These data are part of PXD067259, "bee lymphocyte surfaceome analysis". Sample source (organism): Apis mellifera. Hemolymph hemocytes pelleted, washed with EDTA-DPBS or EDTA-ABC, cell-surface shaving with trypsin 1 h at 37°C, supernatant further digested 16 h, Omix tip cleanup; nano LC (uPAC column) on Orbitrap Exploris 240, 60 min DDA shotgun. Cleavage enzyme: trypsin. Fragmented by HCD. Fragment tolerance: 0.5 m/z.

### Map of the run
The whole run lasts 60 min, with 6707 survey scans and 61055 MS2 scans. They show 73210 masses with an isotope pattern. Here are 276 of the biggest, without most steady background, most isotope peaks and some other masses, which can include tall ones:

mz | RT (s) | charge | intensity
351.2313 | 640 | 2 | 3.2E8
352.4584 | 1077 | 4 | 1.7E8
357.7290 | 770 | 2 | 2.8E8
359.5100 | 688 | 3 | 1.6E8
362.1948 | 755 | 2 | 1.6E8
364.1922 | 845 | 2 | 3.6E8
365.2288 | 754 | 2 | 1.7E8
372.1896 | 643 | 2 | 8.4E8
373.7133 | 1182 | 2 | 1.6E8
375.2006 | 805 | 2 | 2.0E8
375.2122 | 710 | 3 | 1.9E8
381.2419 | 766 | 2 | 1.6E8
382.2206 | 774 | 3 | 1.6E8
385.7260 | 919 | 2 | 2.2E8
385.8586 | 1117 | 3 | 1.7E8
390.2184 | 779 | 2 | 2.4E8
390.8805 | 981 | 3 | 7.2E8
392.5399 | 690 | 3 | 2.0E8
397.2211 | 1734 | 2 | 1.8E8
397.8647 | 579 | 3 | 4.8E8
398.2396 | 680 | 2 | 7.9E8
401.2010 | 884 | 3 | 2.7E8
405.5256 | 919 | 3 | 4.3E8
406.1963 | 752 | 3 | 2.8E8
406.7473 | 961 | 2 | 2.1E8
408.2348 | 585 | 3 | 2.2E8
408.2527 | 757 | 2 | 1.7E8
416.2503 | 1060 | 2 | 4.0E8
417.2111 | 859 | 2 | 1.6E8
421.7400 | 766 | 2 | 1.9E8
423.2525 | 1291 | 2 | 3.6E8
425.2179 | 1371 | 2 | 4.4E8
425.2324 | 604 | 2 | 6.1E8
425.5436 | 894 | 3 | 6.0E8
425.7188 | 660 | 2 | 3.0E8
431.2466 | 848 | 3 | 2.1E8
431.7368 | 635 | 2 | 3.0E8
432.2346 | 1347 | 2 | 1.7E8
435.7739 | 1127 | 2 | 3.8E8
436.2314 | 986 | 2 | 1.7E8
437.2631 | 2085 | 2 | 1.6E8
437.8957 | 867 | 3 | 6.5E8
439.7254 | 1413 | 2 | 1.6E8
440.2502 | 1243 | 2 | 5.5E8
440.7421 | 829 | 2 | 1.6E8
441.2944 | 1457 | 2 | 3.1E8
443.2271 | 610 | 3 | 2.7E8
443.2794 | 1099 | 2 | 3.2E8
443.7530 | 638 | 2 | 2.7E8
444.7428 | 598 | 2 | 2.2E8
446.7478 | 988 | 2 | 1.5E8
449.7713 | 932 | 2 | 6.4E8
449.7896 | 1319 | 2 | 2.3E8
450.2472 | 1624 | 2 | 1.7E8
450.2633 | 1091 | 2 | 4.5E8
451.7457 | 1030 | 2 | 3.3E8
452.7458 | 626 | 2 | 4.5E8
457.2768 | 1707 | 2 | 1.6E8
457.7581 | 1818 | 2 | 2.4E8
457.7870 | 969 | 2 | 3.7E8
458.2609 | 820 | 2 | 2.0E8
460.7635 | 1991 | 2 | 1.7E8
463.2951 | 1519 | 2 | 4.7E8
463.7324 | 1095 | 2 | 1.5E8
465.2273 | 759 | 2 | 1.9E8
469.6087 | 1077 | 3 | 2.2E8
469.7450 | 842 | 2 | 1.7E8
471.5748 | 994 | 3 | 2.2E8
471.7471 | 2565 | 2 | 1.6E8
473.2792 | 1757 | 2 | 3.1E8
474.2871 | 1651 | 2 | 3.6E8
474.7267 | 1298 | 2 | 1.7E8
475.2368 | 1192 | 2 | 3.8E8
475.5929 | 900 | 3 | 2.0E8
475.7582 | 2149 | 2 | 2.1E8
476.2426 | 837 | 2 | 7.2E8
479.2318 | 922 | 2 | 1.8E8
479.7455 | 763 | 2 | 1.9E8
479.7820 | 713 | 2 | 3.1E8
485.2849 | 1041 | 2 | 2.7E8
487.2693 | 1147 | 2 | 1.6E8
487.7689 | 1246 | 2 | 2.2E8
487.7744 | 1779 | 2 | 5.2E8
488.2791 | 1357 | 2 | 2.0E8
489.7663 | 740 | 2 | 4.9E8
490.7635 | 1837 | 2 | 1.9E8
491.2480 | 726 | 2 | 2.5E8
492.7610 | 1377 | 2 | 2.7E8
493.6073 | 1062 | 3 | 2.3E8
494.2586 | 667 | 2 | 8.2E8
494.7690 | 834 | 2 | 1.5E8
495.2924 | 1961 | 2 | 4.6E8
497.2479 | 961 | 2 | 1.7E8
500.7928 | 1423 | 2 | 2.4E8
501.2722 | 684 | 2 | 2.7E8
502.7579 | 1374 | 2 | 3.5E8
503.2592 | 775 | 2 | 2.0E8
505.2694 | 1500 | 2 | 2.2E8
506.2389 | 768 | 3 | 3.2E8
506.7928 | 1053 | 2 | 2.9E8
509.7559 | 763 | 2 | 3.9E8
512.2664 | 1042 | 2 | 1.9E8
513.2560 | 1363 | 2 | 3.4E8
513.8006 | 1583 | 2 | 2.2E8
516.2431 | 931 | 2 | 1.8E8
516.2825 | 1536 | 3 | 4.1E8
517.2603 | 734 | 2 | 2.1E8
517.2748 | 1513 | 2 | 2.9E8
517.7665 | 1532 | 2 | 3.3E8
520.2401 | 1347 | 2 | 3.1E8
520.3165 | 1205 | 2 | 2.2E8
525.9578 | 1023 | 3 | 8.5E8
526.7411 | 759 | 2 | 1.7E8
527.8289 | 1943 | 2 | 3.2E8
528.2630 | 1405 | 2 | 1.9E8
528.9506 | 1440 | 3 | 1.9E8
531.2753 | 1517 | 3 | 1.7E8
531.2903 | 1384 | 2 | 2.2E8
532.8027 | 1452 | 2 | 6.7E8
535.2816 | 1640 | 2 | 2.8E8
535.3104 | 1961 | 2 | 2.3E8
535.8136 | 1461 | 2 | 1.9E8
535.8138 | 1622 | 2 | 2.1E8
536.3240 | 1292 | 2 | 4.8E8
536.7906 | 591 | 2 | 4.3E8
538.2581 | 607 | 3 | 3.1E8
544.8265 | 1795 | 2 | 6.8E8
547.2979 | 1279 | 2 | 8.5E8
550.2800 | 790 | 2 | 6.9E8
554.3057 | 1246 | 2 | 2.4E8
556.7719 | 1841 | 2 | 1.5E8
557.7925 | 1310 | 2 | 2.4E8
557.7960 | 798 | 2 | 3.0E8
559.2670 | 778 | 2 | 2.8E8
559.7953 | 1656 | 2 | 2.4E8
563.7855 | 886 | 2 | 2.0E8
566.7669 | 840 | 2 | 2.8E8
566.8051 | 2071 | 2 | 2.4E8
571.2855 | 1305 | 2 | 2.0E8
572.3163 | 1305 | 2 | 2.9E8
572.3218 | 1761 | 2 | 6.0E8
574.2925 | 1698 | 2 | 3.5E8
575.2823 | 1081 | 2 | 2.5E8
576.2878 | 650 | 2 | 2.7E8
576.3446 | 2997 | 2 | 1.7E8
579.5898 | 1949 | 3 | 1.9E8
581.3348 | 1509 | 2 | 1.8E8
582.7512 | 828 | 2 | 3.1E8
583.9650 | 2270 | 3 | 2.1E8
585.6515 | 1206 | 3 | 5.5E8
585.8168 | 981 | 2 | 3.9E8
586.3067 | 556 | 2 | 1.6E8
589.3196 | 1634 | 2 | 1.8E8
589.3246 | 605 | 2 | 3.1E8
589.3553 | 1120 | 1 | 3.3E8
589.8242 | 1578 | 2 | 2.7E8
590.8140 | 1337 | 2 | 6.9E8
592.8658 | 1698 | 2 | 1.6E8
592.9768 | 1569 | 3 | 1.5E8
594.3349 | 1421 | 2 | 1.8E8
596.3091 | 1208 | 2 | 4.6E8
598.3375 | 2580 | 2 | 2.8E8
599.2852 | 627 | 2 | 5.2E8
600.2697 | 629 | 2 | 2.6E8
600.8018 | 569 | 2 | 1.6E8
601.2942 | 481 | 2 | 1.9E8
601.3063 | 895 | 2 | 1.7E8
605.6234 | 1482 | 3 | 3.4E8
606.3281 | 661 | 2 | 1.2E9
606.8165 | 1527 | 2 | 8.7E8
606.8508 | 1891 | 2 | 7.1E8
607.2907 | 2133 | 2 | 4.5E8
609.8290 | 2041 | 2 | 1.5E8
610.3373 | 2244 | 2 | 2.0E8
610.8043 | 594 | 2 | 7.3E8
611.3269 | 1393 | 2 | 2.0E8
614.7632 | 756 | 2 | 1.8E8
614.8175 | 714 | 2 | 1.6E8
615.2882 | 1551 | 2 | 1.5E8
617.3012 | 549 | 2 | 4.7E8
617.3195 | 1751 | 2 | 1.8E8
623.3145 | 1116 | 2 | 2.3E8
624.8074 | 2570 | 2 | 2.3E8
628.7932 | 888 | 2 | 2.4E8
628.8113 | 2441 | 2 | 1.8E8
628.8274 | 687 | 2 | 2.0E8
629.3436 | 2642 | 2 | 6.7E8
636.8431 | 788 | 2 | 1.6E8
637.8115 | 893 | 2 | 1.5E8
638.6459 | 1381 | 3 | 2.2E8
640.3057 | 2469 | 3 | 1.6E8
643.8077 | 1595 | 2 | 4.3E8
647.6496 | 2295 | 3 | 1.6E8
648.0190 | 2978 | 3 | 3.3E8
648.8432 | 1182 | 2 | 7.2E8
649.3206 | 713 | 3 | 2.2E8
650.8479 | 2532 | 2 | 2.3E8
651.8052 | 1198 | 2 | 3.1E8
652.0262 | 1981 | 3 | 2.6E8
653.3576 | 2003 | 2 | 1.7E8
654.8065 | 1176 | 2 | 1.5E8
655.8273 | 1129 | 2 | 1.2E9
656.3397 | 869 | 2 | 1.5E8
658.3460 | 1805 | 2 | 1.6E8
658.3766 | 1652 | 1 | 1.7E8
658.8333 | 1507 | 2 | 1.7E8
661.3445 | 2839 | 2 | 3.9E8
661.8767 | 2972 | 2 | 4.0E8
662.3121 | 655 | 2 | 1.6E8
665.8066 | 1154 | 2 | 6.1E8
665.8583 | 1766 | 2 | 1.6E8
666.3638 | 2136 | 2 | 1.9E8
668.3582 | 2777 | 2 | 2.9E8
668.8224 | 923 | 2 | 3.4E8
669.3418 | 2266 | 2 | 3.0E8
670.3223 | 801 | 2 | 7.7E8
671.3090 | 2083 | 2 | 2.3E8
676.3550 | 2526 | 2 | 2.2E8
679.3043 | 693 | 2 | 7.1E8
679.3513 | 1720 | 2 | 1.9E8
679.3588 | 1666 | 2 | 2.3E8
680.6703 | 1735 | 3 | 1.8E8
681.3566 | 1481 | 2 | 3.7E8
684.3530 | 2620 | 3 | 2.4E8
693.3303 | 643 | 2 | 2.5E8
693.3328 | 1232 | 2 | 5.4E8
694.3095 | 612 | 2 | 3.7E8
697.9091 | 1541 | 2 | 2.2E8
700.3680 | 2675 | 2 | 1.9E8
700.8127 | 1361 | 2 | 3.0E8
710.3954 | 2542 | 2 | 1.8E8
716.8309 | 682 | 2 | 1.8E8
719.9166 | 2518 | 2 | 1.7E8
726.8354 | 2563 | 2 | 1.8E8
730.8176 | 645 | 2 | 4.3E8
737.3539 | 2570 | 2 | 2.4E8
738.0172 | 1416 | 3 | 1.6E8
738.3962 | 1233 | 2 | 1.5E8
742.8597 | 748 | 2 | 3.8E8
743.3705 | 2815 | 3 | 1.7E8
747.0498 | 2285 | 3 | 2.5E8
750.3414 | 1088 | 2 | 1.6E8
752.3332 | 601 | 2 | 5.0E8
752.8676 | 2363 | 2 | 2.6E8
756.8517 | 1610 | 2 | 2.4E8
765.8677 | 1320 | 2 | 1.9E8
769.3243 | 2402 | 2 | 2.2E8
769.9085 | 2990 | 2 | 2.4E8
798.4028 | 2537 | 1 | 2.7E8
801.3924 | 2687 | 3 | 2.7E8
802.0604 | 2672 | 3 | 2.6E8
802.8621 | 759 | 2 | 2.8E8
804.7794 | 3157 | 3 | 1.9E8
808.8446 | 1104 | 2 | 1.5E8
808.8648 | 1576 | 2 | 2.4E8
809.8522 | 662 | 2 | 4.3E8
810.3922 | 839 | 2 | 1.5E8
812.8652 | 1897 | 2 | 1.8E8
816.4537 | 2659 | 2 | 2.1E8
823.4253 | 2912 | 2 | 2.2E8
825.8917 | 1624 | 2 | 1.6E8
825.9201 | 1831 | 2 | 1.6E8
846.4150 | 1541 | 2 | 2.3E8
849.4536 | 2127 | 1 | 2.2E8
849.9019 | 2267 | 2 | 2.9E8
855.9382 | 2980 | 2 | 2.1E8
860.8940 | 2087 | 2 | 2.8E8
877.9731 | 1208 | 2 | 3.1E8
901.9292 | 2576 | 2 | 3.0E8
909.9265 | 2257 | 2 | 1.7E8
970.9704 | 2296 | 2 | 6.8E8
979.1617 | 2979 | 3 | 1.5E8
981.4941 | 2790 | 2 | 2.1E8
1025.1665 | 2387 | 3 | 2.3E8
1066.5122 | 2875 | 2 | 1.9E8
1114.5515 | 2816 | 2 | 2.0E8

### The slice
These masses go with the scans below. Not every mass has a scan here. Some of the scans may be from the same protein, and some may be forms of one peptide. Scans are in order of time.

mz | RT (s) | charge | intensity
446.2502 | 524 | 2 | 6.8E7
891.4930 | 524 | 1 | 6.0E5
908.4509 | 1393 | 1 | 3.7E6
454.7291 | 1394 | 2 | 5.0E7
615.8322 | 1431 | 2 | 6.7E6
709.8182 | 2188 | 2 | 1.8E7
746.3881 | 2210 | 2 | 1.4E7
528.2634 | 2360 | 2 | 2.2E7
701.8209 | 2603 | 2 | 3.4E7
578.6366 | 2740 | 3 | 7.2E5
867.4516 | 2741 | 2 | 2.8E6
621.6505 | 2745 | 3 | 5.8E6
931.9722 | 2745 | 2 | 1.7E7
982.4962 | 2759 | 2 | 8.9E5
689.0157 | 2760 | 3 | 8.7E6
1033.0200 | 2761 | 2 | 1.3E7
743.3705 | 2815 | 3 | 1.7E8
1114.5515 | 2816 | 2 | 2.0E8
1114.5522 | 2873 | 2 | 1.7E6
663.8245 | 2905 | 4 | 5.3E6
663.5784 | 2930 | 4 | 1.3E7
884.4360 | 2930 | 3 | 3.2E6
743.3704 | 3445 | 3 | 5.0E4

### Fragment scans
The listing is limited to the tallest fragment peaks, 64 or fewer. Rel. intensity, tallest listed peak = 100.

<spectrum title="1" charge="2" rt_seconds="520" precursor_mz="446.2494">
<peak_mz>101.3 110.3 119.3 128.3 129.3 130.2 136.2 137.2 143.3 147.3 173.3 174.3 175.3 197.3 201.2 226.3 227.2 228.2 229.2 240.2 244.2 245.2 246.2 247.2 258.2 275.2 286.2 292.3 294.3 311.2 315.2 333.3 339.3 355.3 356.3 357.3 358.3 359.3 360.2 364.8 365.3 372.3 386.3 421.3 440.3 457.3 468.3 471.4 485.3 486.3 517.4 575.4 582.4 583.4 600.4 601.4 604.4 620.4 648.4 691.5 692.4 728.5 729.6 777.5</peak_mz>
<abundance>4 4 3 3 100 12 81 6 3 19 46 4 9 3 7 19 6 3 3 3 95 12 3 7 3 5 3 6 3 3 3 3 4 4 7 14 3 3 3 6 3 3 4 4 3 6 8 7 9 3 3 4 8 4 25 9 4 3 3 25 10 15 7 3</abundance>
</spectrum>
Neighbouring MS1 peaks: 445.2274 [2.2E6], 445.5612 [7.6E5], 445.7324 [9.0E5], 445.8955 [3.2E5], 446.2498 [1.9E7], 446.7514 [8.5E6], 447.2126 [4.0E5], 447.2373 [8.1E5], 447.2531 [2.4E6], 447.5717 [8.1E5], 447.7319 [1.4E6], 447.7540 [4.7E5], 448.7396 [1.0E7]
Peptide call: YKENLPK
Certainty: 0.99
From: Hexamerin 70b (Hex70b, Q6J4Q1)
Peak labels: 129.3 [y1-H2O], 147.3 [y1], 226.3 [y2-H2O], 244.2 [y2], 275.2 [b2-NH3], 292.3 [b2], 357.3 [y3], 358.3 [y3 13C], 421.3 [b3], 471.4 [y4], 517.4 [b4-H2O], 582.4 [y5-H2O], 600.4 [y5], 601.4 [y5 13C], 620.4 [a5], 648.4 [b5], 728.5 [y6], 729.6 [y6 13C]

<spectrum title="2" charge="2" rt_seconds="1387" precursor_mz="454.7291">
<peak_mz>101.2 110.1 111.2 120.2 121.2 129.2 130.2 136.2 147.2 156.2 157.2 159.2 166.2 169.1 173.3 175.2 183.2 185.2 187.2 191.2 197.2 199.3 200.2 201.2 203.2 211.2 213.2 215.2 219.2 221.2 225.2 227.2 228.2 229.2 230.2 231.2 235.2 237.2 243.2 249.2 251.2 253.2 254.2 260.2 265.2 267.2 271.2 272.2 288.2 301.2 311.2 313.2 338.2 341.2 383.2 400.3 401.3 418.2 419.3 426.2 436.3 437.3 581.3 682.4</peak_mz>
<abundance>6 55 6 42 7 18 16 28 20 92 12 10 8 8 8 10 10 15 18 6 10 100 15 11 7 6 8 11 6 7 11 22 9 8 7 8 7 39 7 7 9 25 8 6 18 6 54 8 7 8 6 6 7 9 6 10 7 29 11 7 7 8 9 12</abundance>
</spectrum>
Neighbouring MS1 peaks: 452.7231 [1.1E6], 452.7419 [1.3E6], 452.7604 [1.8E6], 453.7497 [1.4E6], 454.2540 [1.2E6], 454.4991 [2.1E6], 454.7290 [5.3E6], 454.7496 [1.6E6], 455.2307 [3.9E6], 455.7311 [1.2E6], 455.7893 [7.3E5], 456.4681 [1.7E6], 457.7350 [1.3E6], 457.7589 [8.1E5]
Peptide call: LITYFDH
Certainty: 0.98
From: Hexamerin 70b (Hex70b, Q6J4Q1)
Peak labels: 110.1 [imm. H], 120.2 [imm. F], 136.2 [imm. Y], 156.2 [y1], 199.3 [a2], 227.2 [b2], 253.2 [y2-H2O], 271.2 [y2], 400.3 [y3-H2O], 418.2 [y3], 419.3 [y3 13C], 581.3 [y4], 682.4 [y5]

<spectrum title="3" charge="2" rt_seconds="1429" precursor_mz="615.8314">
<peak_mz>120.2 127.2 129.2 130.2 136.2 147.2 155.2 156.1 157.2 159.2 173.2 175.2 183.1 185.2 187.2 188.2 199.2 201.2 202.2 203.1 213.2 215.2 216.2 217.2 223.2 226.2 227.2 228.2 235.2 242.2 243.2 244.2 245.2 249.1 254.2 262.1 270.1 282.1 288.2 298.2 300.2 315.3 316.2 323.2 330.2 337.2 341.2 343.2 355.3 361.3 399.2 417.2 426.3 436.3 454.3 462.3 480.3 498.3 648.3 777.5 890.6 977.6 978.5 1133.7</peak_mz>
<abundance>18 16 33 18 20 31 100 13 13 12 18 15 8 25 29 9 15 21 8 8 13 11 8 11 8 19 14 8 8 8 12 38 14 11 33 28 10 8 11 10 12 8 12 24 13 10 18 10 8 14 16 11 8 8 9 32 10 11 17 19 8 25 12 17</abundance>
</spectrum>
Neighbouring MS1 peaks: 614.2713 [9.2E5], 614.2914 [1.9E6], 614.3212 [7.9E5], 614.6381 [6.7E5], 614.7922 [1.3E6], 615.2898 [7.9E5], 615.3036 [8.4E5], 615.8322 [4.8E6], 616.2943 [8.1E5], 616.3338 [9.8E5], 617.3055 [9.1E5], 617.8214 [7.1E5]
Peptide call: PGVSIESVTVDK
Certainty: 0.99
From: Hexamerin 70b (Hex70b, Q6J4Q1)
Peak labels: 127.2 [a2], 129.2 [y1-H2O], 147.2 [y1], 155.2 [b2], 226.2 [a3], 244.2 [y2-H2O], 254.2 [b3], 262.1 [y2], 323.2 [b4-H2O], 341.2 [b4], 343.2 [y3-H2O], 361.3 [y3], 426.3 [a5], 436.3 [b5-H2O], 454.3 [b5], 462.3 [y4], 648.3 [y6], 777.5 [y7], 890.6 [y8], 977.6 [y9], 978.5 [y9 13C], 1133.7 [y11]

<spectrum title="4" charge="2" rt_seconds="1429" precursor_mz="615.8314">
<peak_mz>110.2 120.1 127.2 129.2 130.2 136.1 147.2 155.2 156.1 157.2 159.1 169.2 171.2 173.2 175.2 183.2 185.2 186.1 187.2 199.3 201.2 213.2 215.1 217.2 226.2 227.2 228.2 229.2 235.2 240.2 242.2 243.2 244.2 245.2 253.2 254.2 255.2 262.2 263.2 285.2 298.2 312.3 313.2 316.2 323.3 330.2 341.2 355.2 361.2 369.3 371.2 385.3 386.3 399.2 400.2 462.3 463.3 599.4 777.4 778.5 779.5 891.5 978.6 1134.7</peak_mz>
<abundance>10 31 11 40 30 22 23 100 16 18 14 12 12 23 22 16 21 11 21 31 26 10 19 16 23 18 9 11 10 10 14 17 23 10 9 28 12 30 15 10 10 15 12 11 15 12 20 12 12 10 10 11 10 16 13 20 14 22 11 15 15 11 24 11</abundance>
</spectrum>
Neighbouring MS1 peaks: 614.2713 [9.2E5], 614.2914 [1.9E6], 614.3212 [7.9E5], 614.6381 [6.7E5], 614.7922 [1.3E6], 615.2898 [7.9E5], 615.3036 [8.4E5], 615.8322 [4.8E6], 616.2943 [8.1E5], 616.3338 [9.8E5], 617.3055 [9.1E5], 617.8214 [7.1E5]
The same precursor as scan 3 and at about the same time. The peaks in common include that scan's b2, b3, b4, y1, y2, y3, y4 and y7.
Peptide call: PGVSIESVTVDK
Certainty: 0.99
From: Hexamerin 70b (Hex70b, Q6J4Q1)
Peak labels: 127.2 [a2], 129.2 [y1-H2O], 147.2 [y1], 155.2 [b2], 226.2 [a3], 244.2 [y2-H2O], 254.2 [b3], 262.2 [y2], 323.3 [b4-H2O], 341.2 [b4], 361.2 [y3], 462.3 [y4], 777.4 [y7]

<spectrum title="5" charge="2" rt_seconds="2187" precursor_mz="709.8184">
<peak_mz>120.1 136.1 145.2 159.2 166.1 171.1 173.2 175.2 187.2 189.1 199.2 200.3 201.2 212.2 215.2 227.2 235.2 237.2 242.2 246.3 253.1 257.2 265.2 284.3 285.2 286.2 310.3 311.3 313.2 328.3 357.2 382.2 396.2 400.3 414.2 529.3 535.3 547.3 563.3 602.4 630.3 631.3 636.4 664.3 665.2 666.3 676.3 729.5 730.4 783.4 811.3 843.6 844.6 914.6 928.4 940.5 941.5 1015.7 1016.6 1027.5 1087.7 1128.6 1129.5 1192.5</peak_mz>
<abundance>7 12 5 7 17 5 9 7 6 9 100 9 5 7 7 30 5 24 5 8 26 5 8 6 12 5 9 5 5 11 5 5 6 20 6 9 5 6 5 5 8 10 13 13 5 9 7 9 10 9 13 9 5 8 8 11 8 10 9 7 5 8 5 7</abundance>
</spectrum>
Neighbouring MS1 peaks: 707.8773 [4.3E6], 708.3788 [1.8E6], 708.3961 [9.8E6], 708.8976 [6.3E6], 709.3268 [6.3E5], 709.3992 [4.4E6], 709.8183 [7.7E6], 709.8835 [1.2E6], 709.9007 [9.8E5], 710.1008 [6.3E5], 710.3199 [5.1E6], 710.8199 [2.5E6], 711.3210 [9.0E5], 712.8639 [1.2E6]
Relative to scan 2, the neutral mass is about 510.18 Da heavier. Recurring here: scan 2's b2. Moved by the same mass: that scan's y1 to 666.3 (y5 here), y3 to 928.4 (y7 here), y5 to 1192.5 (y9 here).
Peptide call: LITYFDHFESM(ox)
Certainty: 0.99
From: Hexamerin 70b (Hex70b, Q6J4Q1)
Peak labels: 120.1 [imm. F], 136.1 [imm. Y], 166.1 [y1], 199.2 [a2], 227.2 [b2], 235.2 [y2-H2O], 253.1 [y2], 310.3 [b3-H2O], 328.3 [b3], 382.2 [y3], 529.3 [y4], 666.3 [y5], 928.4 [y7], 1192.5 [y9]

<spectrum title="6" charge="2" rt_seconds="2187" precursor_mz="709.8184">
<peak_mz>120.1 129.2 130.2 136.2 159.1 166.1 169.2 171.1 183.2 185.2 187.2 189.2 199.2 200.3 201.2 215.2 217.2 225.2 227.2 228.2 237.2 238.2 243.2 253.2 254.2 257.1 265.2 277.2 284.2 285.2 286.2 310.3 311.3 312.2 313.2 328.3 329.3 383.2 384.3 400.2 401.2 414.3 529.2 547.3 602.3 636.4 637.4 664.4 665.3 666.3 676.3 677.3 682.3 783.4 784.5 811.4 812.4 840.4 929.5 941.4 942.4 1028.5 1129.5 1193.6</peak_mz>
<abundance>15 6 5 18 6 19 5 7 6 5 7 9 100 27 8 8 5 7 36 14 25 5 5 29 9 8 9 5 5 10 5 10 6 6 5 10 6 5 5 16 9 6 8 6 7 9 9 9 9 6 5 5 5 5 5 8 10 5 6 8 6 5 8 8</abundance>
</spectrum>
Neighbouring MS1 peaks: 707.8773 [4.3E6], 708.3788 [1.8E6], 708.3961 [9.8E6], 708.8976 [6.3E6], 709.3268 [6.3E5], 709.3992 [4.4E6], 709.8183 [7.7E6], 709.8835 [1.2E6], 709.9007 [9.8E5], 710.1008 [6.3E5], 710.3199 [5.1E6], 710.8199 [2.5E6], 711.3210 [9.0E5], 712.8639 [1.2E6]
The same precursor as scan 5 and at about the same time. Shared peaks include scan 5's b2, b3, y1, y2 and y4.
Peptide call: LITYFDHFESM(ox)
Certainty: 0.98
From: Hexamerin 70b (Hex70b, Q6J4Q1)
Peak labels: 120.1 [imm. F], 136.2 [imm. Y], 166.1 [y1], 199.2 [a2], 227.2 [b2], 253.2 [y2], 310.3 [b3-H2O], 328.3 [b3], 529.2 [y4]

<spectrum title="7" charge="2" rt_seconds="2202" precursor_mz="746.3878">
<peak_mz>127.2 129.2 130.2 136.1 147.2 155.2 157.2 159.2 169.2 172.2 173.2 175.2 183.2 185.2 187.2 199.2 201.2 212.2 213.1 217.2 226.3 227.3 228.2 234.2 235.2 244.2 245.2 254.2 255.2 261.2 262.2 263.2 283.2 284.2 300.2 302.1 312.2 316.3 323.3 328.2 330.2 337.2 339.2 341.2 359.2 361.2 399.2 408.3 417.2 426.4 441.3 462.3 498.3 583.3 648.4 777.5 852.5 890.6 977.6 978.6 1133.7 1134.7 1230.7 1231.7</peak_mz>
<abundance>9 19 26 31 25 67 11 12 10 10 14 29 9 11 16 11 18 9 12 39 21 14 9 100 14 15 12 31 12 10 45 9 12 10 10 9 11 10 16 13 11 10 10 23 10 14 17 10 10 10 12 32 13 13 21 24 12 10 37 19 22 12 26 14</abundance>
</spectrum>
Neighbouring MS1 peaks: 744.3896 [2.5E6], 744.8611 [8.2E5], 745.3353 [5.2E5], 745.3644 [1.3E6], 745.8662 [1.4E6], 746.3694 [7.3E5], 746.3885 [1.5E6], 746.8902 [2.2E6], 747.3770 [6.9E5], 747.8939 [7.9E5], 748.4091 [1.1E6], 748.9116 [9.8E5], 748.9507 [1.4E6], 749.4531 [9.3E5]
Against scan 3, this peptide measures about 261.11 Da heavier. Recurring here: scan 3's y1, y3, y4, y6, y7, y8, y9 and y11.
Peptide call: NFPGVSIESVTVDK
Certainty: 0.99
From: Hexamerin 70b (Hex70b, Q6J4Q1)
Peak labels: 129.2 [y1-H2O], 130.2 [y1-NH3], 147.2 [y1], 234.2 [a2], 244.2 [b2-H2O or y2-H2O], 262.2 [y2 or b2], 341.2 [b3-H2O], 359.2 [b3], 361.2 [y3], 399.2 [b4-NH3], 462.3 [y4], 498.3 [b5-NH3], 648.4 [y6], 777.5 [y7], 890.6 [y8], 977.6 [y9], 978.6 [y9 13C], 1133.7 [y11], 1134.7 [y11 13C], 1230.7 [y12 or b12]

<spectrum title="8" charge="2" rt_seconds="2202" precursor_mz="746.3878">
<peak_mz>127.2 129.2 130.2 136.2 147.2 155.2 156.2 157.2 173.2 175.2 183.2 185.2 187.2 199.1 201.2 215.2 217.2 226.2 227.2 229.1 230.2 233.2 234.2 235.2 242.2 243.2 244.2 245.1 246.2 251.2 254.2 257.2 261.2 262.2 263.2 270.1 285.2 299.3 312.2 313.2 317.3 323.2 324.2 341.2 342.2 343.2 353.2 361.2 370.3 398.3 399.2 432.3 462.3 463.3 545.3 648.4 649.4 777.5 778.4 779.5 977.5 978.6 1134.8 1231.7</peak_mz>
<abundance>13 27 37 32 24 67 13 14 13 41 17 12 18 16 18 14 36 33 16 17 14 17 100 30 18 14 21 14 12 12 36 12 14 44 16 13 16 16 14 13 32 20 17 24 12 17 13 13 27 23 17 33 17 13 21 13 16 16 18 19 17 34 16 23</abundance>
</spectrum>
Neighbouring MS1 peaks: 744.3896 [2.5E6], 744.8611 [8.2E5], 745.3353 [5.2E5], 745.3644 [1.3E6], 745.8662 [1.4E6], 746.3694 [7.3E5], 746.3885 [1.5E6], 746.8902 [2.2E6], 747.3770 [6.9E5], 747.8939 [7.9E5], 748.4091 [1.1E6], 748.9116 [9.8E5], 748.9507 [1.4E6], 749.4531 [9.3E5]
The same precursor as scan 7 and at about the same time. Shared peaks include that scan's y1, y3, y4, y6, y7 and y9.
Peptide call: NFPGVSIESVTVDK
Certainty: 0.98
From: Hexamerin 70b (Hex70b, Q6J4Q1)
Peak labels: 129.2 [y1-H2O], 130.2 [y1-NH3], 147.2 [y1], 234.2 [a2], 244.2 [b2-H2O or y2-H2O], 262.2 [y2 or b2], 341.2 [b3-H2O], 343.2 [y3-H2O], 361.2 [y3], 398.3 [b4-H2O], 462.3 [y4], 648.4 [y6], 777.5 [y7], 977.5 [y9]

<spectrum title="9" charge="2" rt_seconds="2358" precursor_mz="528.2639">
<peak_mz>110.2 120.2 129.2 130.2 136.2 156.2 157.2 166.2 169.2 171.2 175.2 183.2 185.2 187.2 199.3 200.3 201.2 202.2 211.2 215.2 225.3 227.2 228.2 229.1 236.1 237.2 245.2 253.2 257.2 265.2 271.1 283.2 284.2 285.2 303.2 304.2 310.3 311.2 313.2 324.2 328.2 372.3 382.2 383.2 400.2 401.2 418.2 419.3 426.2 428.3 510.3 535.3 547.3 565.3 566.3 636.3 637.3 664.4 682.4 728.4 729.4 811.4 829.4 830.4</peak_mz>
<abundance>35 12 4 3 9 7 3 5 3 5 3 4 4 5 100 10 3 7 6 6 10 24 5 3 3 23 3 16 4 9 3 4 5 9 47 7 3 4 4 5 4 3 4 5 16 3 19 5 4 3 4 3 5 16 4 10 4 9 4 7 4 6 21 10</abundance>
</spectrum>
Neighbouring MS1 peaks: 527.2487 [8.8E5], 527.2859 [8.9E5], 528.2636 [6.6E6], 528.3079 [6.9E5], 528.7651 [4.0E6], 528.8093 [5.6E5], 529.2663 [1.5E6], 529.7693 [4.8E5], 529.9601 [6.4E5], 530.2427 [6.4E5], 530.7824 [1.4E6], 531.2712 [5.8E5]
Compared with scan 2, this peptide measures about 147.07 Da heavier. Shared peaks include scan 2's b2. Shifted by that mass: scan 2's y1 to 303.2 (y2 here), y2 to 418.2 (y3 here), y3 to 565.3 (y4 here), y4 to 728.4 (y5 here), y5 to 829.4 (y6 here).
Peptide call: LITYFDHF
Certainty: 0.99
From: Hexamerin 70b (Hex70b, Q6J4Q1)
Peak labels: 110.2 [imm. H], 120.2 [imm. F], 136.2 [imm. Y], 166.2 [y1], 199.3 [a2], 227.2 [b2], 285.2 [y2-H2O], 303.2 [y2], 310.3 [b3-H2O], 328.2 [b3], 400.2 [y3-H2O], 418.2 [y3], 419.3 [y3 13C], 547.3 [y4-H2O], 565.3 [y4], 566.3 [y4 13C], 728.4 [y5], 729.4 [y5 13C], 811.4 [y6-H2O], 829.4 [y6], 830.4 [y6 13C]

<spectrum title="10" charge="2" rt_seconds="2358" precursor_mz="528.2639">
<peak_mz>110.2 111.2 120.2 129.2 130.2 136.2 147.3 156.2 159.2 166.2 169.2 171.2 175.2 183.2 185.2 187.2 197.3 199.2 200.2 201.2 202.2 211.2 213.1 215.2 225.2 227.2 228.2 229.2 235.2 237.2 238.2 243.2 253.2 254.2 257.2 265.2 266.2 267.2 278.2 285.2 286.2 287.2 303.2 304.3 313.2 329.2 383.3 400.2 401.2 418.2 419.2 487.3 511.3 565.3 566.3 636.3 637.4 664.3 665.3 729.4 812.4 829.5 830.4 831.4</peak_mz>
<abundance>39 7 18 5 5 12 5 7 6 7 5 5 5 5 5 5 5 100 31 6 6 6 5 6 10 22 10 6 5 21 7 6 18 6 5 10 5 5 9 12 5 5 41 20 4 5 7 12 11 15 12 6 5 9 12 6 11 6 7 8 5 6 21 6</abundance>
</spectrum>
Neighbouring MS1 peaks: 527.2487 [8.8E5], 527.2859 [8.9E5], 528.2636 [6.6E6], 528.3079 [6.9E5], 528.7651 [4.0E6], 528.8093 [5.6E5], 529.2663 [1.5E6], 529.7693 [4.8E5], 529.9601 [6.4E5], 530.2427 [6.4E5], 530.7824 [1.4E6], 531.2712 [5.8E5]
Same precursor as scan 9 and at about the same time. The peaks in common include scan 9's b2, y1, y2, y3, y4 and y6.
Peptide call: LITYFDHF
Certainty: 0.99
From: Hexamerin 70b (Hex70b, Q6J4Q1)
Peak labels: 110.2 [imm. H], 120.2 [imm. F], 136.2 [imm. Y], 166.2 [y1], 199.2 [a2], 227.2 [b2], 285.2 [y2-H2O], 303.2 [y2], 400.2 [y3-H2O], 418.2 [y3], 565.3 [y4], 829.5 [y6]

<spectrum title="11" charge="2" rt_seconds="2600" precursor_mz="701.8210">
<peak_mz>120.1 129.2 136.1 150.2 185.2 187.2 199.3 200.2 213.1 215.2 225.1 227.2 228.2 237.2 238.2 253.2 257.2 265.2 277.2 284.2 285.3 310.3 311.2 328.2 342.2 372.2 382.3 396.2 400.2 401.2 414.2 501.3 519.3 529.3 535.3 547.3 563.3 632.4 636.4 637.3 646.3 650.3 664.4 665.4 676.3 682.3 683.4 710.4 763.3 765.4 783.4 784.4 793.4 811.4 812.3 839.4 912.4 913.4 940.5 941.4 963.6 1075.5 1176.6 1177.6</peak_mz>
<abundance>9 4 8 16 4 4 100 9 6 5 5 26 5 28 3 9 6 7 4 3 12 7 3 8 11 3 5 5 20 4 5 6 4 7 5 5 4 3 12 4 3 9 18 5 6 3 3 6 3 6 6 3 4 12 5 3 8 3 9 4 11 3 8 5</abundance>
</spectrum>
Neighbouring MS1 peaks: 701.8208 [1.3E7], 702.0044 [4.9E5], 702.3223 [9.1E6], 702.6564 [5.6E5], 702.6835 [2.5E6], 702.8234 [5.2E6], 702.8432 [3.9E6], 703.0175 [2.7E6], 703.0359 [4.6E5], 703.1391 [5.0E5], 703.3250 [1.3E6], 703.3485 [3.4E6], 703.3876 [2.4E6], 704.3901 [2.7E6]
Relative to scan 5, this peptide measures about 15.99 Da lighter. Recurring here: that scan's b2 and b3. Moved by the same mass: that scan's y1 to 150.2, y2 to 237.2, y5 to 650.3, y7 to 912.4, y9 to 1176.6.
Peptide call: LITYFDHFESM
Certainty: 0.99
From: Hexamerin 70b (Hex70b, Q6J4Q1)
Peak labels: 120.1 [imm. F], 136.1 [imm. Y], 150.2 [y1], 199.3 [a2], 227.2 [b2], 237.2 [y2], 310.3 [b3-H2O], 328.2 [b3], 632.4 [y5-H2O], 636.4 [y10-H2O++], 650.3 [y5], 765.4 [y6], 912.4 [y7], 913.4 [y7 13C], 1075.5 [y8], 1176.6 [y9], 1177.6 [y9 13C]

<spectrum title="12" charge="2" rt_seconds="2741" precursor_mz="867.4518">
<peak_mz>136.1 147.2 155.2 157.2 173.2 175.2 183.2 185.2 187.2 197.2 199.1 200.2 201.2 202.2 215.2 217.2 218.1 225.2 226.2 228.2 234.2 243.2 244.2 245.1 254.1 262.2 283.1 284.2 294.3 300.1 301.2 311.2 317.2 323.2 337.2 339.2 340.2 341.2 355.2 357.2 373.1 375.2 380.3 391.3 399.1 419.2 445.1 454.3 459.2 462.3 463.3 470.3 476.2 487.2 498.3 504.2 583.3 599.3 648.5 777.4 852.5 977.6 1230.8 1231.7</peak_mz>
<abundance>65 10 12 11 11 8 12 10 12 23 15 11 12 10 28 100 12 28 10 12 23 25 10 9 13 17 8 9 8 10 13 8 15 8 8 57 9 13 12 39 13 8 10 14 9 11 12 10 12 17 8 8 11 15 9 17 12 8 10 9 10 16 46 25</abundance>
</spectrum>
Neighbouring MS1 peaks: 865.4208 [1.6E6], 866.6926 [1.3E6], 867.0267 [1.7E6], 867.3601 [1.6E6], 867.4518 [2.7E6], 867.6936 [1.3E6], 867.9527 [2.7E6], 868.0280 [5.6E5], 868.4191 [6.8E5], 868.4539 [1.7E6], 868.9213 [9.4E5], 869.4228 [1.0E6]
Compared with scan 7, the neutral mass is about 242.13 Da heavier. The peaks in common include that scan's y1, y4, y6, y7 and y9.
Peptide call: ELNFPGVSIESVTVDK
Certainty: 0.99
From: Hexamerin 70b (Hex70b, Q6J4Q1)
Peak labels: 147.2 [y1], 215.2 [a2], 225.2 [b2-H2O], 243.2 [b2], 262.2 [y2], 339.2 [b3-H2O], 357.2 [b3], 462.3 [y4], 487.2 [b4-NH3], 504.2 [b4], 583.3 [b5-H2O], 648.5 [y6], 777.4 [y7], 977.6 [y9], 1230.8 [y12], 1231.7 [y12 13C]

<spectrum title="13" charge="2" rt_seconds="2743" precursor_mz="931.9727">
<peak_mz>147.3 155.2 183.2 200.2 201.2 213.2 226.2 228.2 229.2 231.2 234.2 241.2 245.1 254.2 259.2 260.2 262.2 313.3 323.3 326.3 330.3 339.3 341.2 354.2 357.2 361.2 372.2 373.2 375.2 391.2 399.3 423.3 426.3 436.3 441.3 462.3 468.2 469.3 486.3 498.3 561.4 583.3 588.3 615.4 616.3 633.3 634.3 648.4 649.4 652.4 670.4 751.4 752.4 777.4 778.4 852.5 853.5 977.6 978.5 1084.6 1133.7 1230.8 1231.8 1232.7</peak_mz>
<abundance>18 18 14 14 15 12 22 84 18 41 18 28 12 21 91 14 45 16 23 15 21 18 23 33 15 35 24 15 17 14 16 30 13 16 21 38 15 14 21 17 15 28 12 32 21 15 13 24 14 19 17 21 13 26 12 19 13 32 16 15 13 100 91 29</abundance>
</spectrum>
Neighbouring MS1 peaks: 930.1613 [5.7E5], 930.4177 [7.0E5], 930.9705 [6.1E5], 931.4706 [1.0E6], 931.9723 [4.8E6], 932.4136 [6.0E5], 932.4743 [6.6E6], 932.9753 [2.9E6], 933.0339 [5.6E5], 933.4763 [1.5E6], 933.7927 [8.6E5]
Compared with scan 12, the neutral mass is about 129.04 Da heavier. Recurring here: that scan's y1, y2, y4, y6, y7, y9 and y12. Moved by the same mass: scan 12's b2 to 372.2 (b3 here), b3 to 486.3 (b4 here), b4 to 633.3 (b5 here).
Peptide call: EELNFPGVSIESVTVDK
Certainty: 0.99
From: Hexamerin 70b (Hex70b, Q6J4Q1)
Peak labels: 147.3 [y1], 231.2 [a2], 241.2 [b2-H2O], 245.1 [y2-NH3], 259.2 [b2], 262.2 [y2], 354.2 [b3-H2O], 361.2 [y3], 372.2 [b3], 462.3 [y4], 468.2 [b4-H2O], 486.3 [b4], 561.4 [y5], 615.4 [b5-H2O], 633.3 [b5], 648.4 [y6], 777.4 [y7], 778.4 [y7 13C], 977.6 [y9], 978.5 [y9 13C], 1133.7 [y11], 1230.8 [y12], 1231.8 [y12 13C]

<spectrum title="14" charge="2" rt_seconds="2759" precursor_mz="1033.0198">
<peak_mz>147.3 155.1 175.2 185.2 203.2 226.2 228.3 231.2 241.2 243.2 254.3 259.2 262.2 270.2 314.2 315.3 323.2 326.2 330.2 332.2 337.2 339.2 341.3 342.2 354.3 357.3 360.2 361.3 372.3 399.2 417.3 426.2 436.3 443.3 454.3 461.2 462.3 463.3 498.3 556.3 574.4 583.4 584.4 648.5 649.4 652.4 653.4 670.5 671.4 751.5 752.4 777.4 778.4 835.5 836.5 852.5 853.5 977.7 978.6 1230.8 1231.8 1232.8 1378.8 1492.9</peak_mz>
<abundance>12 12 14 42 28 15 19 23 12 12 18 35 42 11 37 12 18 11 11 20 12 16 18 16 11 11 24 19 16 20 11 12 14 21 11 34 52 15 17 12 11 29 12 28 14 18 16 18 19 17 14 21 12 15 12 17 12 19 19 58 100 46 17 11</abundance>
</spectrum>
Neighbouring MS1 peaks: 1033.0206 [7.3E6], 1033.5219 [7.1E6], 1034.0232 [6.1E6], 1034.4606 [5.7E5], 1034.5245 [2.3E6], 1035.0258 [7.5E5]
Relative to scan 13, the neutral mass is about 202.09 Da heavier. The peaks in common include that scan's y1, y2, y3, y4, y6, y7, y9 and y12. Shifted by that mass: scan 13's b2 to 461.2 (b4 here), b3 to 574.4 (b5 here), b5 to 835.5 (b7 here).
Peptide call: TTEELNFPGVSIESVTVDK
Certainty: 0.99
From: Hexamerin 70b (Hex70b, Q6J4Q1)
Peak labels: 147.3 [y1], 175.2 [a2], 185.2 [b2-H2O], 203.2 [b2], 262.2 [y2], 314.2 [b3-H2O], 332.2 [b3], 361.3 [y3], 443.3 [b4-H2O], 461.2 [b4], 462.3 [y4], 463.3 [y4 13C], 556.3 [b5-H2O], 574.4 [b5], 648.5 [y6], 649.4 [y6 13C], 670.5 [b6-H2O], 671.4 [b6-NH3], 777.4 [y7], 778.4 [y7 13C], 835.5 [b7], 977.7 [y9], 1230.8 [y12]

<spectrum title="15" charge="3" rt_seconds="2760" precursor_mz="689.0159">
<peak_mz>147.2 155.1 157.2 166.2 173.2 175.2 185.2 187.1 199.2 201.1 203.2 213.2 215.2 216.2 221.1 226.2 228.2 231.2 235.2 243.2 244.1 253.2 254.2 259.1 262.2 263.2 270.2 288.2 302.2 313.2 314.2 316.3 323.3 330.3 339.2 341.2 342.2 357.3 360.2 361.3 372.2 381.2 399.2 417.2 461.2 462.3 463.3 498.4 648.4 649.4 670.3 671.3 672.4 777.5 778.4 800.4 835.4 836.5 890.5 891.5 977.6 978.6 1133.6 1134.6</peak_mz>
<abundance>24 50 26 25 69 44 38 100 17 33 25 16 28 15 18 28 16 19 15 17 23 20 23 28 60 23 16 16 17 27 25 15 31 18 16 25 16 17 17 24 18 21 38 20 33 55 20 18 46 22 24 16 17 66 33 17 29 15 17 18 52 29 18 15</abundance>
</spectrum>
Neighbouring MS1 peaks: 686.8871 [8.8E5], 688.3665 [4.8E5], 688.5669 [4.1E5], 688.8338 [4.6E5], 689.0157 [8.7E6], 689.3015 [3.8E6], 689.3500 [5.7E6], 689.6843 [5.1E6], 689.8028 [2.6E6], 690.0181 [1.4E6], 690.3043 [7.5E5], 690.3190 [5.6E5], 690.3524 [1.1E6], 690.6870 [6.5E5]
The same neutral mass as scan 14, in a different charge state and at about the same time. The peaks in common include scan 14's b7, y1, y2, y3, y4, y6, y7 and y9.
Peptide call: TTEELNFPGVSIESVTVDK
Certainty: 0.99
From: Hexamerin 70b (Hex70b, Q6J4Q1)
Peak labels: 147.2 [y1], 175.2 [a2], 185.2 [b2-H2O], 203.2 [b2], 244.1 [y2-H2O], 262.2 [y2], 361.3 [y3], 461.2 [b4], 462.3 [y4], 463.3 [y4 13C], 648.4 [y6], 649.4 [y6 13C], 670.3 [b6-H2O], 777.5 [y7], 778.4 [y7 13C], 835.4 [b7], 836.5 [b7 13C], 890.5 [y8], 977.6 [y9], 978.6 [y9 13C], 1133.6 [y11], 1134.6 [y11 13C]

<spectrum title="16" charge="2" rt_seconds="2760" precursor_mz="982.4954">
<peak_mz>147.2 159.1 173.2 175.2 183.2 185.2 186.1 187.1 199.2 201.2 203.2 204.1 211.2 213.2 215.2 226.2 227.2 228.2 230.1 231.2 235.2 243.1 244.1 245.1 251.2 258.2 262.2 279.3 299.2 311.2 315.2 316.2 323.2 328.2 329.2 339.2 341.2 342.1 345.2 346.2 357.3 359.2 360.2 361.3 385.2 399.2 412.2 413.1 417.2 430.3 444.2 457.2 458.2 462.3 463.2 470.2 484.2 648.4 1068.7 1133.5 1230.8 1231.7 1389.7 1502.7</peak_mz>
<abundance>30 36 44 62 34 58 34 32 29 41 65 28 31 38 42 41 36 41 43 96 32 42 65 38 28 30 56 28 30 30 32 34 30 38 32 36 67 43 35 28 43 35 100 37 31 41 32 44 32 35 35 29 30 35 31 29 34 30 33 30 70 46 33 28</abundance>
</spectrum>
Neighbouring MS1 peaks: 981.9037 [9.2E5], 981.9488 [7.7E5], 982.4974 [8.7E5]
Compared with scan 13, this peptide measures about 101.05 Da heavier. Recurring here: that scan's y1, y2, y4, y6, y11 and y12. Moved by the same mass: scan 13's b2 to 360.2 (b3 here).
Peptide call: TEELNFPGVSIESVTVDK
Certainty: 0.99
From: Hexamerin 70b (Hex70b, Q6J4Q1)
Peak labels: 147.2 [y1], 203.2 [a2], 213.2 [b2-H2O], 231.2 [b2], 262.2 [y2], 360.2 [b3], 462.3 [y4], 648.4 [y6], 1133.5 [y11], 1230.8 [y12], 1231.7 [y12 13C], 1502.7 [b14]

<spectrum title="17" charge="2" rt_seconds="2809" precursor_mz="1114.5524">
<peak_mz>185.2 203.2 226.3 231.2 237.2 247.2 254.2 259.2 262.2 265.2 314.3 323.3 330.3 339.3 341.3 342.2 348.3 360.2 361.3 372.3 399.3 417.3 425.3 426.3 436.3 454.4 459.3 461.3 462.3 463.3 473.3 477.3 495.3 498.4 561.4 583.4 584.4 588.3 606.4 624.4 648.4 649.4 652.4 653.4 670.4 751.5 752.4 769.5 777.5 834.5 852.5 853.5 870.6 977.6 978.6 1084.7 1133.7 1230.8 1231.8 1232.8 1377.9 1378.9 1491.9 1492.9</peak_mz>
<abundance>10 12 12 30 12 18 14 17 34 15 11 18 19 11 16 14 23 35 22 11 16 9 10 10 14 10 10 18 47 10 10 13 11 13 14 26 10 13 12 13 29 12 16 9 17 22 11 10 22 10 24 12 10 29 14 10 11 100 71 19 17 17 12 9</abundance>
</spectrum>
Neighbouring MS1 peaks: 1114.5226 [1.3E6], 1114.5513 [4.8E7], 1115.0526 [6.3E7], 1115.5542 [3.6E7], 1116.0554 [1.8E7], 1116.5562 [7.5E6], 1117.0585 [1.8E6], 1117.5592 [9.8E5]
Against scan 15, this peptide measures about 163.06 Da heavier. The peaks in common include that scan's y2, y3, y4, y6, y7, y9 and y11. Moved by the same mass: scan 15's b4 to 624.4 (b5 here).
Peptide call: YTTEELNFPGVSIESVTVDK
Certainty: 0.99
From: Hexamerin 70b (Hex70b, Q6J4Q1)
Peak labels: 237.2 [a2], 247.2 [b2-H2O], 262.2 [y2], 265.2 [b2], 348.3 [b3-H2O], 361.3 [y3], 462.3 [y4], 463.3 [y4 13C], 477.3 [b4-H2O], 495.3 [b4], 561.4 [y5], 606.4 [b5-H2O], 624.4 [b5], 648.4 [y6], 649.4 [y6 13C], 777.5 [y7], 834.5 [b7-NH3], 977.6 [y9], 978.6 [y9 13C], 1133.7 [y11], 1230.8 [y12], 1231.8 [y12 13C], 1377.9 [y13], 1378.9 [y13 13C], 1491.9 [y14], 1492.9 [y14 13C]

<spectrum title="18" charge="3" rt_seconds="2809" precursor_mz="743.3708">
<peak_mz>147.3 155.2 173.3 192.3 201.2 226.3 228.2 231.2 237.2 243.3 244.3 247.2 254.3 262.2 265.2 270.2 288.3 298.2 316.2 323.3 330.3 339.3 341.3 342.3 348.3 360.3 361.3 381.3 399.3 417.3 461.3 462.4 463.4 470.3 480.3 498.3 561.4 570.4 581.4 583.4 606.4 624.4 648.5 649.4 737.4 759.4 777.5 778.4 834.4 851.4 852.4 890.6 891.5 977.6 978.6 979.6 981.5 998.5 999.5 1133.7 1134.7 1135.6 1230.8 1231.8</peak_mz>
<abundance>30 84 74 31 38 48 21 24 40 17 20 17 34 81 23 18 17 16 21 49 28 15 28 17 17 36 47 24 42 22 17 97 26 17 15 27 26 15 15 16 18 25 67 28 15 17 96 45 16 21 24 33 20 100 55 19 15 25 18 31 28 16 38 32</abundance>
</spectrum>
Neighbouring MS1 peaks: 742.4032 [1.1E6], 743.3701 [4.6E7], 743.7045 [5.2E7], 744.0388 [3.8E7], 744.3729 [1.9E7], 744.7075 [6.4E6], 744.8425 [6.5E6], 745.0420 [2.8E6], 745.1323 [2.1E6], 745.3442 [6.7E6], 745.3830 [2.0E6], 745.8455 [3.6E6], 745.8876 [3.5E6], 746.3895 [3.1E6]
The same neutral mass as scan 17, at another charge and at about the same time. Recurring here: that scan's y3, y4, y5, y6, y7, y9, y11 and y12.
Peptide call: YTTEELNFPGVSIESVTVDK
Certainty: 0.99
From: Hexamerin 70b (Hex70b, Q6J4Q1)
Peak labels: 147.3 [y1], 237.2 [a2], 244.3 [y2-H2O], 247.2 [b2-H2O], 262.2 [y2], 265.2 [b2], 348.3 [b3-H2O], 361.3 [y3], 462.4 [y4], 463.4 [y4 13C], 561.4 [y5], 606.4 [b5-H2O], 624.4 [b5], 648.5 [y6], 649.4 [y6 13C], 737.4 [b6], 759.4 [y7-H2O], 777.5 [y7], 778.4 [y7 13C], 834.4 [b7-NH3 or b15++], 851.4 [b7], 890.6 [y8], 891.5 [y8 13C], 977.6 [y9], 978.6 [y9 13C], 981.5 [b8-NH3], 998.5 [b8], 999.5 [b8 13C], 1133.7 [y11], 1134.7 [y11 13C], 1230.8 [y12], 1231.8 [y12 13C]

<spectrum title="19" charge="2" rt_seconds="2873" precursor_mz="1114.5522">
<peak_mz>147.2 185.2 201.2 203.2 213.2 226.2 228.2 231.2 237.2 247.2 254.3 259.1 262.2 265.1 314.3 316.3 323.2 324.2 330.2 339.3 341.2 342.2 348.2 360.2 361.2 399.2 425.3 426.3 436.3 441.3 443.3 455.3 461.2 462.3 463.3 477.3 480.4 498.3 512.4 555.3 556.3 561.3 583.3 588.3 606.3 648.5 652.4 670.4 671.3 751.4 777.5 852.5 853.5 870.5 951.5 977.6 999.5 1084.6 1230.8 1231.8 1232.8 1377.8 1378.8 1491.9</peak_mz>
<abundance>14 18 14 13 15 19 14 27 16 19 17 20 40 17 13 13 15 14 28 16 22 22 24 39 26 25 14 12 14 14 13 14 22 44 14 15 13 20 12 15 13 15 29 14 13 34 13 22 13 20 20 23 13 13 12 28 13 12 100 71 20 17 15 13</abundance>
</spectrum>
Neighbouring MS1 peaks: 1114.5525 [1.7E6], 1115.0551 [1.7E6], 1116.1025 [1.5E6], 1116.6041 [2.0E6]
Same precursor as scan 17. Shared peaks include scan 17's y4, y5, y6, y7, y9, y12, y13 and y14.
Peptide call: YTTEELNFPGVSIESVTVDK
Certainty: 0.99
From: Hexamerin 70b (Hex70b, Q6J4Q1)
Peak labels: 147.2 [y1], 237.2 [a2], 247.2 [b2-H2O], 262.2 [y2], 265.1 [b2], 348.2 [b3-H2O], 462.3 [y4], 463.3 [y4 13C], 477.3 [b4-H2O], 561.3 [y5], 606.3 [b5-H2O], 648.5 [y6], 777.5 [y7], 977.6 [y9], 1230.8 [y12], 1231.8 [y12 13C], 1377.8 [y13], 1378.8 [y13 13C], 1491.9 [y14]

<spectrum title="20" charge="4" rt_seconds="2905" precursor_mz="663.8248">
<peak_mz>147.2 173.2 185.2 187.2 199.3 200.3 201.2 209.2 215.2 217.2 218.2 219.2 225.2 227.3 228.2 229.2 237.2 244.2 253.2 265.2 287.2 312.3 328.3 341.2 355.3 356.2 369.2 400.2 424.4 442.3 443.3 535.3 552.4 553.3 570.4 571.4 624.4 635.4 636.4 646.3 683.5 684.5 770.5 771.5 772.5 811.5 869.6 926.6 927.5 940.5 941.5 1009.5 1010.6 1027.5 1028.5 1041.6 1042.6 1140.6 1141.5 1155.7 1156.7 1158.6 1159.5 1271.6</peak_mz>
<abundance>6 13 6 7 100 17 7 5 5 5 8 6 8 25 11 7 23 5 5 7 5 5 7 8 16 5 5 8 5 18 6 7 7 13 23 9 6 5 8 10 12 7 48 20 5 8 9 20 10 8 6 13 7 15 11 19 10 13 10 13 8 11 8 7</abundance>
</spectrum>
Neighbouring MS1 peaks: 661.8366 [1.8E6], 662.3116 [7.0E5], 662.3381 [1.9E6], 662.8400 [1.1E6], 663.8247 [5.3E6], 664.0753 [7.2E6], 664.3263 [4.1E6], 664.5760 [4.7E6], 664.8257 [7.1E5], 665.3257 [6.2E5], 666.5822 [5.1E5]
Peptide call: LITYFDHFESMLNN(deam)GVSIQSHAK
Certainty: 0.95
From: Hexamerin 70b (Hex70b, Q6J4Q1)
Peak labels: 147.2 [y1], 199.3 [a2], 209.2 [b2-H2O], 218.2 [y2], 227.3 [b2], 328.3 [b3], 355.3 [y3], 356.2 [y3 13C], 424.4 [y4-H2O], 442.3 [y4], 443.3 [y4 13C], 552.4 [y5-H2O], 553.3 [y5-NH3], 570.4 [y5], 571.4 [y5 13C], 683.5 [y6], 684.5 [y6 13C], 770.5 [y7], 771.5 [y7 13C], 869.6 [y8], 926.6 [y9], 927.5 [y9 13C], 1041.6 [y10], 1042.6 [y10 13C], 1140.6 [b20-H2O++], 1155.7 [y11], 1156.7 [y11 13C]

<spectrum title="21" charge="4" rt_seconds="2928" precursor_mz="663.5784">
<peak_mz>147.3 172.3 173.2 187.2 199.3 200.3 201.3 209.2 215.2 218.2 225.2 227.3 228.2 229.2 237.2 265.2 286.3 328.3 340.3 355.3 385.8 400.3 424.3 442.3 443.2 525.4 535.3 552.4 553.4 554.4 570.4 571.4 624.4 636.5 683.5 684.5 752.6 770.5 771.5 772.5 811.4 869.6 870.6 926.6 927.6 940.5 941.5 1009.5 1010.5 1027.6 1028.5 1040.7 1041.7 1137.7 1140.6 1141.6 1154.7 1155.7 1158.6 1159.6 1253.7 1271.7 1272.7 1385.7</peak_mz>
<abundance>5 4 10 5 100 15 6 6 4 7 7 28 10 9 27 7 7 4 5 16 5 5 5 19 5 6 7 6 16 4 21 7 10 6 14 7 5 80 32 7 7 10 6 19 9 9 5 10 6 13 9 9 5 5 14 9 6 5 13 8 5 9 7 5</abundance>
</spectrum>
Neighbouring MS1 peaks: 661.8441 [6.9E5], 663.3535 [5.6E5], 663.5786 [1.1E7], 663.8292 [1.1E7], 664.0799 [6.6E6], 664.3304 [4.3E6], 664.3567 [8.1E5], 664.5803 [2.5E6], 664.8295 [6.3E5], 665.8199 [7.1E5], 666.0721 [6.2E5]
Relative to scan 20, this peptide measures about 0.99 Da lighter. The peaks in common include scan 20's y2, y3, y4, y5, y6, y7, y8 and y9.
Peptide call: LITYFDHFESMLNNGVSIQSHAK
Certainty: 0.99
From: Hexamerin 70b (Hex70b, Q6J4Q1)
Peak labels: 147.3 [y1], 199.3 [a2], 209.2 [b2-H2O], 218.2 [y2], 227.3 [b2], 328.3 [b3], 355.3 [y3], 424.3 [y4-H2O], 442.3 [y4], 443.2 [y4 13C], 552.4 [y5-H2O], 553.4 [y5-NH3], 554.4 [y5-NH3 13C], 570.4 [y5], 571.4 [y5 13C], 683.5 [y6], 684.5 [y6 13C], 752.6 [y7-H2O], 770.5 [y7], 771.5 [y7 13C], 869.6 [y8], 870.6 [y8 13C], 926.6 [y9], 927.6 [y9 13C], 1040.7 [y10], 1137.7 [y11-NH3], 1154.7 [y11], 1155.7 [y11 13C], 1253.7 [b10]

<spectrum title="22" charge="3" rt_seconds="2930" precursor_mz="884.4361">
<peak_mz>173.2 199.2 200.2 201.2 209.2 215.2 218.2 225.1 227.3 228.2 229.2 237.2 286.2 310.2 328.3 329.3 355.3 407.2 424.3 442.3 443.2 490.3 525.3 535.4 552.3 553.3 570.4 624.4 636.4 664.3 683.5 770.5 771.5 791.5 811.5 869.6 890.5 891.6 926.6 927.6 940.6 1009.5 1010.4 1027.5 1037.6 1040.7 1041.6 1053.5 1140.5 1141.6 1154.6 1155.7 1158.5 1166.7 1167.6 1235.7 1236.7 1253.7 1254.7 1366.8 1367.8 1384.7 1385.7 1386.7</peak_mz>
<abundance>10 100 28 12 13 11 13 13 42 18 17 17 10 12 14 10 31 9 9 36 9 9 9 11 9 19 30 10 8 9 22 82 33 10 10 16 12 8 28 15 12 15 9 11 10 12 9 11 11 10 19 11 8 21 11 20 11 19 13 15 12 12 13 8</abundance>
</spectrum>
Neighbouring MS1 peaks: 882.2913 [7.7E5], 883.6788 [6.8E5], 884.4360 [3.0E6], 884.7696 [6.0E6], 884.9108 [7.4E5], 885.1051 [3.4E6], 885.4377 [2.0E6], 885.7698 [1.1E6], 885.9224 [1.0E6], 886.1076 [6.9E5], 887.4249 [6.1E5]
Same neutral mass as scan 21, at another charge and at about the same time. Recurring here: that scan's y4, y5, y6, y7, y8, y9, y10 and y11.
Peptide call: LITYFDHFESMLNNGVSIQSHAK
Certainty: 0.99
From: Hexamerin 70b (Hex70b, Q6J4Q1)
Peak labels: 199.2 [a2], 209.2 [b2-H2O], 218.2 [y2], 227.3 [b2], 328.3 [b3], 355.3 [y3], 424.3 [y4-H2O], 442.3 [y4], 443.2 [y4 13C], 552.3 [y5-H2O], 553.3 [y5-NH3], 570.4 [y5], 683.5 [y6], 770.5 [y7], 771.5 [y7 13C], 869.6 [y8], 890.5 [b7], 891.6 [b7 13C], 926.6 [y9], 927.6 [y9 13C], 1037.6 [b8], 1040.7 [y10], 1154.6 [y11], 1155.7 [y11 13C], 1166.7 [b9], 1167.6 [b9 13C], 1235.7 [b10-H2O], 1236.7 [b10-H2O 13C], 1253.7 [b10], 1254.7 [b10 13C], 1384.7 [b11], 1385.7 [b11 13C]

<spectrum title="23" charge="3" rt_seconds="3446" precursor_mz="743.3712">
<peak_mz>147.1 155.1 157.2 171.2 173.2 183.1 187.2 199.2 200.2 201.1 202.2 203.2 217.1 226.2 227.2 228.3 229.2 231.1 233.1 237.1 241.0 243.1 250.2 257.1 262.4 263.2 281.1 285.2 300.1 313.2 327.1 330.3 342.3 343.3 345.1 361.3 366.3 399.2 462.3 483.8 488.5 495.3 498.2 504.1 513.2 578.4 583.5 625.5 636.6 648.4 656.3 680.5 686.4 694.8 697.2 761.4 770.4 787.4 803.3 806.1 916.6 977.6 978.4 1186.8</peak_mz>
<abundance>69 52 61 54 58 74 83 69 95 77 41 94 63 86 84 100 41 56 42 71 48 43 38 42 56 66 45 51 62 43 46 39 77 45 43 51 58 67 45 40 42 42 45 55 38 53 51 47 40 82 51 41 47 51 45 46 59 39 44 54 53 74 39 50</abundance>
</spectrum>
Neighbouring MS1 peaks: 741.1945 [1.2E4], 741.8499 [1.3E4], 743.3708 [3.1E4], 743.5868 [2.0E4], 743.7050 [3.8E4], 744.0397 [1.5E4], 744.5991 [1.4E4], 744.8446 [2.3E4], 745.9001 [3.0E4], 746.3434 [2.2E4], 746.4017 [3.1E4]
The same precursor as scan 18, but 11 min later. Shared peaks include that scan's y1, y3, y4, y6 and y9.
Peptide call: YTTEELNFPGVSIESVTVDK
Certainty: 0.98
From: Hexamerin 70b (Hex70b, Q6J4Q1)
Peak labels: 147.1 [y1], 237.1 [a2], 361.3 [y3], 366.3 [b3], 462.3 [y4], 495.3 [b4], 648.4 [y6], 977.6 [y9], 978.4 [y9 13C]

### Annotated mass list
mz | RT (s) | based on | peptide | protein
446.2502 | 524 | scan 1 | YKENLPK | Hex70b
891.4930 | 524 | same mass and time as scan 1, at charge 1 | YKENLPK | Hex70b
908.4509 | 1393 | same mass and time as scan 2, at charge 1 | LITYFDH | Hex70b
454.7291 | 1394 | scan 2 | LITYFDH | Hex70b
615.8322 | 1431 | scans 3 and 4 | PGVSIESVTVDK | Hex70b
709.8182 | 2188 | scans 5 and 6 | LITYFDHFESM(ox) | Hex70b
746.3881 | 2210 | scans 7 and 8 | NFPGVSIESVTVDK | Hex70b
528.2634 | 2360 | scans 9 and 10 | LITYFDHF | Hex70b
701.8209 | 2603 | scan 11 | LITYFDHFESM | Hex70b
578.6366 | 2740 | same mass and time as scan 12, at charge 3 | ELNFPGVSIESVTVDK | Hex70b
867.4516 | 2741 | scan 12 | ELNFPGVSIESVTVDK | Hex70b
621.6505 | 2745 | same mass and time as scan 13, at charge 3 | EELNFPGVSIESVTVDK | Hex70b
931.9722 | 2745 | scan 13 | EELNFPGVSIESVTVDK | Hex70b
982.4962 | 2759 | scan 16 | TEELNFPGVSIESVTVDK | Hex70b
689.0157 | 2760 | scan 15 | TTEELNFPGVSIESVTVDK | Hex70b
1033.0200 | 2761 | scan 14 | TTEELNFPGVSIESVTVDK | Hex70b
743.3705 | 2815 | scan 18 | YTTEELNFPGVSIESVTVDK | Hex70b
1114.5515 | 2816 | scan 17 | YTTEELNFPGVSIESVTVDK | Hex70b
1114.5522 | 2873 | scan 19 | YTTEELNFPGVSIESVTVDK | Hex70b
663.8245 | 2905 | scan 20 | LITYFDHFESMLNN(deam)GVSIQSHAK | Hex70b
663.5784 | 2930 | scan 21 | LITYFDHFESMLNNGVSIQSHAK | Hex70b
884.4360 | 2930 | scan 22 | LITYFDHFESMLNNGVSIQSHAK | Hex70b
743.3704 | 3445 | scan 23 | YTTEELNFPGVSIESVTVDK | Hex70b

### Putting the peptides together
- Scans 1, 2, 3, 4, 5, 6, 7, 8, 9, 10, 11, 12, 13, 14, 15, 16, 17, 18, 19, 20, 21, 22 and 23: 12 peptides of Hexamerin 70b (Hex70b, Q6J4Q1). These scans cover residues 431-480 of its 683 residues.